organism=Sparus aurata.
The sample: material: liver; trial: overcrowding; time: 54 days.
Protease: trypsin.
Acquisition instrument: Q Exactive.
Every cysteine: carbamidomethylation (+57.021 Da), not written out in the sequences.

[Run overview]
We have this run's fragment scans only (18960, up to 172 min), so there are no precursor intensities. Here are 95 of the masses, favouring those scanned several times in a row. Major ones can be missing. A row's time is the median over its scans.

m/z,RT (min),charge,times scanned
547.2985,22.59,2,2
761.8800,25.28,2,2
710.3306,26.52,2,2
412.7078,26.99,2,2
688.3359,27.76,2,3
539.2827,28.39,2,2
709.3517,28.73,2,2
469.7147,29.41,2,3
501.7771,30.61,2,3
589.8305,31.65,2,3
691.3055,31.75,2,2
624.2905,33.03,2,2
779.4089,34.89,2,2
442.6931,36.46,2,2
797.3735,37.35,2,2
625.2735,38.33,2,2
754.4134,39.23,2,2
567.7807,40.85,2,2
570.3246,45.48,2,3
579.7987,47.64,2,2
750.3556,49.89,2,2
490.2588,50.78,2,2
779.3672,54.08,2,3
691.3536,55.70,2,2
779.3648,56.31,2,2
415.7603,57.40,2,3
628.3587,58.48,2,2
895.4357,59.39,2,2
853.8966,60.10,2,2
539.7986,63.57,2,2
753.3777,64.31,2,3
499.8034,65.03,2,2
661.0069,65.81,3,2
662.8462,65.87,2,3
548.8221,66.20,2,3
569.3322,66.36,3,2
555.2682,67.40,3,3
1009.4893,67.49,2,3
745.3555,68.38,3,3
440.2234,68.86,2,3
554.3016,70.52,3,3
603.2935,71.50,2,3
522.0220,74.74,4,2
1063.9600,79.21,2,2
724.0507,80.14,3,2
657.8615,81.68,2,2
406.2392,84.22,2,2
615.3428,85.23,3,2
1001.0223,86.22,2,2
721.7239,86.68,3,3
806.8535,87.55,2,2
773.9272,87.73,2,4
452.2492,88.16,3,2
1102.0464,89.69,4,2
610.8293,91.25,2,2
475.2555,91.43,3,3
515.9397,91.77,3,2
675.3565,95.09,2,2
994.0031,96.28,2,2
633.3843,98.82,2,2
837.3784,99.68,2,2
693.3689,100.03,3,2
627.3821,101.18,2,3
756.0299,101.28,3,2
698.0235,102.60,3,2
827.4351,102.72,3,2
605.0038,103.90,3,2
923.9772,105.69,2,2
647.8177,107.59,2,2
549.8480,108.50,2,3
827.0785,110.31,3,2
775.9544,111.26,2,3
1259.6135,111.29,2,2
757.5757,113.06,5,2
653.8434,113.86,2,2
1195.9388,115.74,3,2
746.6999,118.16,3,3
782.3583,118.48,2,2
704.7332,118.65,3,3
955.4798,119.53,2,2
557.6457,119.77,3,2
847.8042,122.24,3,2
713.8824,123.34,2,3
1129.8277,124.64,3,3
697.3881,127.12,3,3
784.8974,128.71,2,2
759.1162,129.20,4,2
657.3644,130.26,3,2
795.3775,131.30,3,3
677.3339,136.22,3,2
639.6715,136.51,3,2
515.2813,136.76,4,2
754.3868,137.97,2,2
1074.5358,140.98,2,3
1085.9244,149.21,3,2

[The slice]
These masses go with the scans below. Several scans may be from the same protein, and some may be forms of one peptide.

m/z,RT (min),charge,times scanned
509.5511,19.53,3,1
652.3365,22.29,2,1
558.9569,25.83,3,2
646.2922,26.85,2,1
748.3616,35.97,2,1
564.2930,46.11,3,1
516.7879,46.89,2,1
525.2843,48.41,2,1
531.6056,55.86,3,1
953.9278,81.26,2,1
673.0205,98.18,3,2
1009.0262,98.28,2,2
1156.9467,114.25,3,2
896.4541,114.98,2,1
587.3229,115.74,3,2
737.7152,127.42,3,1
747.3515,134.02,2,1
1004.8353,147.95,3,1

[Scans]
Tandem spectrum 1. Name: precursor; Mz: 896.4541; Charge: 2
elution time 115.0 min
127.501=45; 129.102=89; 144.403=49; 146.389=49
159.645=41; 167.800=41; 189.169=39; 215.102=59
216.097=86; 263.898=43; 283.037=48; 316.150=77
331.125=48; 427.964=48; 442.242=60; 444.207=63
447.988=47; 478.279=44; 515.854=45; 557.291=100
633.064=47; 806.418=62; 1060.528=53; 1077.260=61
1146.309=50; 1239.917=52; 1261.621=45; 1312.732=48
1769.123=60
Assignment: NTDILKPDYLATVDVD, 0.75
From: Methanethiol oxidase (SELENBP1, A0A671U4Y0), if the peptide is right
Assigned peaks: b5 557.291, b2 216.097, internal TVD 316.150, b4 444.207, y2-H2O 215.102, b9 1060.528, b3 331.125

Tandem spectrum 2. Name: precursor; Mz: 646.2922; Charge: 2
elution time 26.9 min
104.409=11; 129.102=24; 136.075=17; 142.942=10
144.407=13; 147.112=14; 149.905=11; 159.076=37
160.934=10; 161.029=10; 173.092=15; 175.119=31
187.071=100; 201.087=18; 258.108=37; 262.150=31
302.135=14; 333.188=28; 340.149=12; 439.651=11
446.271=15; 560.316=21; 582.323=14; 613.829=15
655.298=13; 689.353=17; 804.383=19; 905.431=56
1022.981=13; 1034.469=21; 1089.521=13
Assignment: DAAETDENIASR, 0.99
From: Ubiquinol-cytochrome-c reductase complex assembly factor 3 (UQCC3, A0A2D1CJ24)
Assigned peaks: b2 187.071, y8 905.431, a2 159.076, b3 258.108, y2 262.150, y1 175.119, y3 333.188, y5 560.316, y9 1034.469, y7 804.383, internal AE 201.087, y6 689.353, y4 446.271, internal AE-CO 173.092, internal AET 302.135

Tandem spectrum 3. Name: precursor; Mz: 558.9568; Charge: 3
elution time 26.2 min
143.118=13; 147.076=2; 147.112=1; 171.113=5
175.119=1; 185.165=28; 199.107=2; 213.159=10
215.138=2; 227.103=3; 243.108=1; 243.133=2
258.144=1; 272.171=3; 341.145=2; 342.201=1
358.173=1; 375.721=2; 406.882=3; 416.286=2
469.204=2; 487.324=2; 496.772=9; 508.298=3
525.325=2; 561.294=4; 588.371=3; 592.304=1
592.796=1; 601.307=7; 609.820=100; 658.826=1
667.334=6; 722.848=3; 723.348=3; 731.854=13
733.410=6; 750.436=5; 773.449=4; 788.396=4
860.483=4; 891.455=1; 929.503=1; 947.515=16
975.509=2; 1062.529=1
Assignment: VLEDPENQPQPRPR, 0.99
From: Methanethiol oxidase (SELENBP1, A0A671U4Y0)
Assigned peaks: y10++ 609.820, a2 185.165, y12++ 731.854, b2 213.159, y8++ 496.772, y10-NH3++ 601.307, y6-NH3 733.410, y11++ 667.334, y6 750.436, y13++ 788.396, y9++ 561.294, y2 272.171, y12-NH3++ 723.348, y12-H2O++ 722.848, internal PE 227.103, y4-NH3 508.298, internal PENQ 469.204, internal PEN 341.145, internal LE-CO 215.138, y8-NH3 975.509, y4 525.325, y6++ 375.721, internal LE 243.133, internal PE-CO 199.107, b3 342.201, y1 175.119, internal NQ 243.108

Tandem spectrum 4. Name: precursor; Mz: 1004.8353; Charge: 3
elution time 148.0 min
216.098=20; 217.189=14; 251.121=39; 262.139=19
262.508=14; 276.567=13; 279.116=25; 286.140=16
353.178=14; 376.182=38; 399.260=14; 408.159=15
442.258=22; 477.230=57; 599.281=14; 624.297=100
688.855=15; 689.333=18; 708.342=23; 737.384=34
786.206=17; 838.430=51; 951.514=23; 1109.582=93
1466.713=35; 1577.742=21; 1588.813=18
Assignment: FMESLVVADIAELQDNQGTLTLFTNDK, 0.90
From: Aminomethyltransferase (AMT, A0A671YXI7)
Assigned peaks: y5 624.297, y10 1109.582, y4 477.230, y7 838.430, a2 251.121, y3 376.182, y13 1466.713, y6 737.384, b2 279.116, y8 951.514, y14-NH3 1577.742, internal TN 216.098, y2 262.139, b6-H2O 689.333, internal VAD 286.140, b3 408.159, internal SLVV 399.260

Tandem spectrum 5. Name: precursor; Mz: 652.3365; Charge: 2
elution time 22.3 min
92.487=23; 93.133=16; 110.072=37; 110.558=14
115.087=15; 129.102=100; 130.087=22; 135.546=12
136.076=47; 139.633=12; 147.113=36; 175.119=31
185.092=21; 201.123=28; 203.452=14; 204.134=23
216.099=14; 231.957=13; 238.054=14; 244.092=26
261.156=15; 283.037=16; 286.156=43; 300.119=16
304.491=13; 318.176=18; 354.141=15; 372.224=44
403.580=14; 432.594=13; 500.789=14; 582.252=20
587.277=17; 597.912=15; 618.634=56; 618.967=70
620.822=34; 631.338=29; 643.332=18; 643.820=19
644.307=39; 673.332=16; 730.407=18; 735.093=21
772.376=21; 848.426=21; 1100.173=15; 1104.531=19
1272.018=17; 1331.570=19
Assignment: KAENMVIEANGK, 0.99
From: Hydroxy-delta-5-steroid dehydrogenase, 3 beta- and steroid delta-isomerase (HSD3B7, A0A671Y9V7)
Assigned peaks: y1-H2O 129.102, y1 147.113, y6 631.338, y2 204.134, y1-NH3 130.087, y10 1104.531, prec-NH3++ 643.820, prec-H2O++ 643.332, y3 318.176, y7 730.407, b6 673.332

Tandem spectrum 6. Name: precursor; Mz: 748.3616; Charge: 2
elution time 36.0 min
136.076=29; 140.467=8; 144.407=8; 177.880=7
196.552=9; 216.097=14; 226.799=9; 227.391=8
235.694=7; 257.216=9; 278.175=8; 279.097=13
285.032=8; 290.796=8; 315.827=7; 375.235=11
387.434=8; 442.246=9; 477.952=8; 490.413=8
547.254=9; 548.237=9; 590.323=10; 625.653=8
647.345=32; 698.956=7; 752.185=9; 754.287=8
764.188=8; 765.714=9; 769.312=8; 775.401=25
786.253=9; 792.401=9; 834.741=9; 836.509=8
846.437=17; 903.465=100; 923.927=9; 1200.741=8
Assignment: YDTNVGAQGSQLSR, 0.99
From: Bile salt export pump (ABCB11, A0A671Y7U9)
Assigned peaks: y9 903.465, y6 647.345, imm(Y) 136.076, y7 775.401, y8 846.437, internal TN 216.097, b2 279.097, y3 375.235, y5 590.323

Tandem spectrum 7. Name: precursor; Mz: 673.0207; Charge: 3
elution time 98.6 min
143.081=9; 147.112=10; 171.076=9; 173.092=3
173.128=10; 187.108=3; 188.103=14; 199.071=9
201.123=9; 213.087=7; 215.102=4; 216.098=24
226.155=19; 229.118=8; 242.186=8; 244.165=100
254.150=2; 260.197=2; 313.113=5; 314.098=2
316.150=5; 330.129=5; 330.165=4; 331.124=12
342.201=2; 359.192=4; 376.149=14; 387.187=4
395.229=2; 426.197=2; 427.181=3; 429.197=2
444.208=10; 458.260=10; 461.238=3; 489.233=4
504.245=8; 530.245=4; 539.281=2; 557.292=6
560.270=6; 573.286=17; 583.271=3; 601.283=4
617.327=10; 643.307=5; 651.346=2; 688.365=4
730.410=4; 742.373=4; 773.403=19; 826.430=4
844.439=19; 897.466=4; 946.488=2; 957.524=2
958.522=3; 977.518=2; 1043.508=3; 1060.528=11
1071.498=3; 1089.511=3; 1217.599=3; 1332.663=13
Assignment: NTDILKPDYLATVDVDPK, 0.99
From: Methanethiol oxidase (SELENBP1, A0A671U4Y0)
Assigned peaks: y2 244.165, b2 216.098, y7 773.403, y8 844.439, y2-H2O 226.155, y5 573.286, a2 188.103, internal PDY 376.149, y12 1332.663, b3 331.124, b9 1060.528, y1 147.112, internal TV-CO 173.128, b4 444.208, y4 458.260, b2-NH3 199.071, internal TV 201.123, internal DI 229.118, internal KPDY 504.245, internal LK 242.186, internal PD 213.087, b5 557.292, internal PDYLA 560.270, b3-H2O 313.113, internal TVD 316.150, internal DVD 330.129, internal VD 215.102, internal PDYL 489.233, b8 897.466, internal TDI 330.165, y3 359.192, y8-H2O 826.430, internal ATVD 387.187, b4-NH3 427.181, internal VD-CO 187.108, b9-NH3 1043.508, y9 M+1 958.522, internal AT 173.092, y11-H2O 1217.599, y9 957.524, b3-NH3 314.098, internal DIL 342.201, internal VDVD 429.197, b4-H2O 426.197, b5-H2O 539.281

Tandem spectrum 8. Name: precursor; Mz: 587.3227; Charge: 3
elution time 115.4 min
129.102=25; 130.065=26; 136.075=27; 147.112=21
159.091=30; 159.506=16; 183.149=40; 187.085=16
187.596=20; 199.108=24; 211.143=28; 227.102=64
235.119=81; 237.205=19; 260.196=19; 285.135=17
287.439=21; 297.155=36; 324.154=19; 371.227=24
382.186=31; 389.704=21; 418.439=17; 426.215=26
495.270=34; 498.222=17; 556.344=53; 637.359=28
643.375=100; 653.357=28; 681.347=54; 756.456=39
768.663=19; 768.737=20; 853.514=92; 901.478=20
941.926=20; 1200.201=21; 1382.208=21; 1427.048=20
Assignment: PHFLWPEPLSPAQLK, 0.99
From: Cholinephosphotransferase 1 (CHPT1, A0A671VUX2)
Assigned peaks: y6 643.375, y8 853.514, b2 235.119, internal PE 227.102, b5 681.347, y5 556.344, internal PL-CO 183.149, y7 756.456, internal PAQ 297.155, b4 495.270, b3 382.186, imm(W) 159.091, a5 653.357, internal PL 211.143, y1-H2O 129.102, y3-NH3 371.227, internal PE-CO 199.108, y1 147.112, b6++ 389.704, internal PEP 324.154, y2 260.196, internal HF 285.135

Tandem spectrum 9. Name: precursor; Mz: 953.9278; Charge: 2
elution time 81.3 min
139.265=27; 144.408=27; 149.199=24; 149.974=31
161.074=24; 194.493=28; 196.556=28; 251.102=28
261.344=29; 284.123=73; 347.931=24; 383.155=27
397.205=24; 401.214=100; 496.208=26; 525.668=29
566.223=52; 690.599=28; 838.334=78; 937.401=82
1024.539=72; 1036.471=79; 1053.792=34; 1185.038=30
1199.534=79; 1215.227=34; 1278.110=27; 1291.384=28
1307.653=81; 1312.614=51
Assignment: TDQSYLYVVSNAGCSDK, 0.90
From: Aminomethyltransferase (AMT, A0A671YXI7)
Assigned peaks: y9 937.401, y10 1036.471, y11 1199.534, y8 838.334, y5 566.223, y12 1312.614

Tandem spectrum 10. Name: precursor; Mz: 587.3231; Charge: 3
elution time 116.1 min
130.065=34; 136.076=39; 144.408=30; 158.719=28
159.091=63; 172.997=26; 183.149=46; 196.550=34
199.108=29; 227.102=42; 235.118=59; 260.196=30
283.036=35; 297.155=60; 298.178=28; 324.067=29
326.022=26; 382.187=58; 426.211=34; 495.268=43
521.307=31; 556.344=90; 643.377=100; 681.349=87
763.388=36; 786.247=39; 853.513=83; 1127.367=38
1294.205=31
Same precursor as scan 8. The peaks in common include scan 8's b2, b3, b4, b5, y2, y5, y6 and y8.
Assignment: PHFLWPEPLSPAQLK, 0.99
From: Cholinephosphotransferase 1 (CHPT1, A0A671VUX2)
Assigned peaks: y6 643.377, y5 556.344, b5 681.349, y8 853.513, imm(W) 159.091, internal PAQ 297.155, b2 235.118, b3 382.187, b4 495.268, internal PE 227.102, y2 260.196, internal PE-CO 199.108

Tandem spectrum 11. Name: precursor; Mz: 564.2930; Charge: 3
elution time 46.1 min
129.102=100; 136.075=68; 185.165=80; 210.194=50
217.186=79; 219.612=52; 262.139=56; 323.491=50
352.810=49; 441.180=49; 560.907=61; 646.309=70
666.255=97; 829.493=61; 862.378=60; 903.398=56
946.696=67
Assignment: LVVRPYTPVSSDDDK, 0.60
From: NADH-cytochrome b5 reductase (CYB5R3, A0A671XFI9), if the peptide is right
Assigned peaks: y1-H2O 129.102, y6 666.255, a2 185.165, imm(Y) 136.075, b7 829.493, y8 862.378, y2 262.139

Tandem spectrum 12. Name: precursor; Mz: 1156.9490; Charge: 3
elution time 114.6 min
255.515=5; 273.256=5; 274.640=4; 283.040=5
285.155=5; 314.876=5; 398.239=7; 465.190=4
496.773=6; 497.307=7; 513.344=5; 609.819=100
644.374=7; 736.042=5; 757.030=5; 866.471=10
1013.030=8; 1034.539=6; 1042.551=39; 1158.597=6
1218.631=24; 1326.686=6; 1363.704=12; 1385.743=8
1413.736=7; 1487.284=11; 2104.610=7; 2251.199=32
Assignment: LVGQVFVGGSVINDGPVRVLEDPENQPQPRPR, 0.60
From: Methanethiol oxidase (SELENBP1, A0A671U4Y0), if the peptide is right
Assigned peaks: y10++ 609.819, y18++ 1042.551, b22 2251.199, y10 1218.631, y25++ 1363.704, b14 1385.743, b5 497.307, b6 644.374, b4 398.239, y8++ 496.773, y24-NH3++ 1326.686, internal VGQ 285.155

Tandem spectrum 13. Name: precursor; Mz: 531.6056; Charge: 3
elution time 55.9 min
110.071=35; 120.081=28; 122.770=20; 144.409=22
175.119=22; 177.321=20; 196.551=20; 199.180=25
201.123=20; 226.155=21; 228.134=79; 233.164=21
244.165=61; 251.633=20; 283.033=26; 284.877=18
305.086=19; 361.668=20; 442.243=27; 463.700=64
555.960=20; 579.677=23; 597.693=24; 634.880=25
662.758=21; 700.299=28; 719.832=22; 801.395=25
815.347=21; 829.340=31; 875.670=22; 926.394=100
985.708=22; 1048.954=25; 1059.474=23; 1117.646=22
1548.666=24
Assignment: GGLIIGGVPEDSEHGR, 0.90
From: Hydroxy-delta-5-steroid dehydrogenase, 3 beta- and steroid delta-isomerase (HSD3B7, A0A671Y9V7)
Assigned peaks: y8 926.394, b3 228.134, y8++ 463.700, imm(H) 110.071, y7 829.340, y6 700.299, y1 175.119

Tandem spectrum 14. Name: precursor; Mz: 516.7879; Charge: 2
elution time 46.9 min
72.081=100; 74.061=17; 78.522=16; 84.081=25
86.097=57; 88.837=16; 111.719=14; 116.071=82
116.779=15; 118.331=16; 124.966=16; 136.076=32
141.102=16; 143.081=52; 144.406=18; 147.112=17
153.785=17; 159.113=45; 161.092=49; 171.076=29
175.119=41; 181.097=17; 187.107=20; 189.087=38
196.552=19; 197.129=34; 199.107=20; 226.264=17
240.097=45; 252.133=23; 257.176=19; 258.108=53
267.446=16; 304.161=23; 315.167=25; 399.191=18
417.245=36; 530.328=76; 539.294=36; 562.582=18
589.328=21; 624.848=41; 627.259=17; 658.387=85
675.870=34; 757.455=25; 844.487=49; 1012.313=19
Assignment: STSVQLLER, 0.99
From: Bile salt export pump (ABCB11, A0A671Y7U9)
Assigned peaks: imm(V) 72.081, y5 658.387, y4 530.328, imm(L/I) 86.097, b3-H2O 258.108, a2 161.092, y7 844.487, internal SV-CO 159.113, y1 175.119, b2 189.087, y3 417.245, b2-H2O 171.076, y6 757.455, internal SVQ 315.167, y2 304.161, internal SV 187.107, imm(T) 74.061

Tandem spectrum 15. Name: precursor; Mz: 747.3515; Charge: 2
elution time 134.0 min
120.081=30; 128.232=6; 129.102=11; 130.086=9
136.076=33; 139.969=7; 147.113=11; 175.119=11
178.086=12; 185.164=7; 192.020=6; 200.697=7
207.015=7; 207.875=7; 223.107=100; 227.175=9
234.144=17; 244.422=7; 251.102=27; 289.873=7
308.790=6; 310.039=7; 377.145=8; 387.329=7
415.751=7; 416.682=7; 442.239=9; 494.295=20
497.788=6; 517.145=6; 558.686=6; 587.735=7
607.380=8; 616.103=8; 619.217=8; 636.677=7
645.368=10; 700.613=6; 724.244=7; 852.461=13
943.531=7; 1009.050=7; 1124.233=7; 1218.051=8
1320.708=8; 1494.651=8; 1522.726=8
Assignment: SYEDFNMLFLSK, 0.99
From: Hydroxy-delta-5-steroid dehydrogenase, 3 beta- and steroid delta-isomerase (HSD3B7, A0A671Y9V7)
Assigned peaks: a2 223.107, imm(Y) 136.076, imm(F) 120.081, b2 251.102, y4 494.295, y2 234.144, y7 852.461, y1-H2O 129.102, y1 147.113, y1-NH3 130.086, y5 607.380, internal DFN 377.145

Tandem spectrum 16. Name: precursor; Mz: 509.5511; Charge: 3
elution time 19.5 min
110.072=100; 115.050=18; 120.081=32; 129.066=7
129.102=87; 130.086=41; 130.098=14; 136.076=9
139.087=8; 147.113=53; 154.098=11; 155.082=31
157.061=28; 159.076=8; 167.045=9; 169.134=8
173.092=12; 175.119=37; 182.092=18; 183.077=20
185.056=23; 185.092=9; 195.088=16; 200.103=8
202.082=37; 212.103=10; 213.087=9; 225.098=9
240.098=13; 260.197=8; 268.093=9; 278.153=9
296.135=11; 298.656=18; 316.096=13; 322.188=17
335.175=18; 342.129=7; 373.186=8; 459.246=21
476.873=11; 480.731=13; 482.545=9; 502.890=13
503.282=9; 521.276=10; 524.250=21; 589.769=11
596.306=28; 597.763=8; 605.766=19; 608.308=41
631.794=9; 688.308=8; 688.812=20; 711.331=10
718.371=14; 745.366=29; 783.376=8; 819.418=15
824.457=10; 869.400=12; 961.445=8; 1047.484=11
Assignment: SNMM[+15.9949]SSQHSSVGMK, 0.80 / SNM[+15.9949]MSSQHSSVGMK, 0.20
From: VAMP (vesicle-associated membrane protein)-associated protein B and C (VAPB, A0A671TZ46)
Assigned peaks (best match): imm(H) 110.072, y1-H2O 129.102, y1 147.113, y1-NH3 130.086, y6 608.308, b2 202.082, y7 745.366, b2-NH3 185.056, y10++ 524.250, y3 335.175, b3-NH3 316.096, y9++ 480.731, y10 1047.484, y5 521.276, y2 278.153, y11++ 597.763, y7++ 373.186

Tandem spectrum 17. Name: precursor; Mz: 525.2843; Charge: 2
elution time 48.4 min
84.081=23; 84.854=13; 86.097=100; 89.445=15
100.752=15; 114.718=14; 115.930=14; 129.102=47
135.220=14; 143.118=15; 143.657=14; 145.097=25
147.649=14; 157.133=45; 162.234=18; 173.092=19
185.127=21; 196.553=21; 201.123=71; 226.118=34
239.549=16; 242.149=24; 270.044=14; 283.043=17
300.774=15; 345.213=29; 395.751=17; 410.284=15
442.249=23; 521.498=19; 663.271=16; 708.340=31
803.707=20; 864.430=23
Assignment: none found

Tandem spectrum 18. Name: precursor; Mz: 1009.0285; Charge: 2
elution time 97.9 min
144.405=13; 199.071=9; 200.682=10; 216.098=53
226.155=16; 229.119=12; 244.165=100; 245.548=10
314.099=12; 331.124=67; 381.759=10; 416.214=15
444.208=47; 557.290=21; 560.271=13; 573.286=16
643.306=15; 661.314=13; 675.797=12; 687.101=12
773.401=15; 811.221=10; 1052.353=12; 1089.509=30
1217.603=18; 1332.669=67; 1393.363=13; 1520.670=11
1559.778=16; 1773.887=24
Same neutral mass as scan 7, at another charge. Shared peaks include that scan's b2, b3, b4, b5, y2, y5, y7 and y12.
Assignment: NTDILKPDYLATVDVDPK, 0.99
From: Methanethiol oxidase (SELENBP1, A0A671U4Y0)
Assigned peaks: y2 244.165, y12 1332.669, b3 331.124, b2 216.098, b4 444.208, b16 1773.887, b5 557.290, y11-H2O 1217.603, y5 573.286, y2-H2O 226.155, b14 1559.778, a4 416.214, y7 773.401, internal PDYLAT 661.314, internal PDYLA 560.271, internal DI 229.119, b3-NH3 314.099, b2-NH3 199.071

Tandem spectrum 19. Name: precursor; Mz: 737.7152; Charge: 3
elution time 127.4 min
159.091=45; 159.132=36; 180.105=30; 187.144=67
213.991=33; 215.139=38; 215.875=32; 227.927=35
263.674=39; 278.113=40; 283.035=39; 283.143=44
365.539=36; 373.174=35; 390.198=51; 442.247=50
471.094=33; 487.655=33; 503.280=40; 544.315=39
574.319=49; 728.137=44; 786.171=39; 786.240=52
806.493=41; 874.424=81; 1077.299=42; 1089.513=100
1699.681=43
Assignment: GVYFTLVTLQSQGDQALNEK, 0.90
From: Bile salt export pump (ABCB11, A0A671Y7U9)
Assigned peaks: y10 1089.513, y8 874.424, y3 390.198, y5 574.319, y4 503.280, y3-NH3 373.174

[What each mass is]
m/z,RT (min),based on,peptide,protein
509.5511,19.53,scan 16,SNMM[+15.9949]SSQHSSVGMK (site uncertain),VAPB
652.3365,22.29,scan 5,KAENMVIEANGK,HSD3B7
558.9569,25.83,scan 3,VLEDPENQPQPRPR,SELENBP1
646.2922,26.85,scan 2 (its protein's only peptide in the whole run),DAAETDENIASR,UQCC3 (rests on one peptide)
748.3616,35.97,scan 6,YDTNVGAQGSQLSR,ABCB11
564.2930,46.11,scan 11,LVVRPYTPVSSDDDK (uncertain),"CYB5R3, if the peptide is right"
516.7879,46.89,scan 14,STSVQLLER,ABCB11
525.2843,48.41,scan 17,unknown,-
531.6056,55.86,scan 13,GGLIIGGVPEDSEHGR,HSD3B7
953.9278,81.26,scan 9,TDQSYLYVVSNAGCSDK,AMT
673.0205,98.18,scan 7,NTDILKPDYLATVDVDPK,SELENBP1
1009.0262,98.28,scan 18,NTDILKPDYLATVDVDPK,SELENBP1
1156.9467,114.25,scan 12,LVGQVFVGGSVINDGPVRVLEDPENQPQPRPR (uncertain),"SELENBP1, if the peptide is right"
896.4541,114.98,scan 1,NTDILKPDYLATVDVD (uncertain),"SELENBP1, if the peptide is right"
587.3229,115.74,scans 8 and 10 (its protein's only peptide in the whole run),PHFLWPEPLSPAQLK,CHPT1 (rests on one peptide)
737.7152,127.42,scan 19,GVYFTLVTLQSQGDQALNEK,ABCB11
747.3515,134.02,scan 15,SYEDFNMLFLSK,HSD3B7
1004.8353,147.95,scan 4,FMESLVVADIAELQDNQGTLTLFTNDK,AMT

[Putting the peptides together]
- Scans 3, 7 and 18: 2 peptides of Methanethiol oxidase (SELENBP1, A0A671U4Y0). These scans cover residues 35-52 and 351-364 of its 460 residues. Scans 1 and 12 may belong here too.
- Scans 4 and 9: 2 peptides of Aminomethyltransferase (AMT, A0A671YXI7). These scans cover residues 116-142 and 154-170 of its 421 residues.
- Scans 5, 13 and 15: 3 peptides of Hydroxy-delta-5-steroid dehydrogenase, 3 beta- and steroid delta-isomerase (HSD3B7, A0A671Y9V7). These scans cover residues 163-174, 211-226 and 265-276 of its 366 residues.
- Scans 6, 14 and 19: 3 peptides of Bile salt export pump (ABCB11, A0A671Y7U9). These scans cover residues 673-692, 1152-1160 and 1240-1253 of its 1353 residues.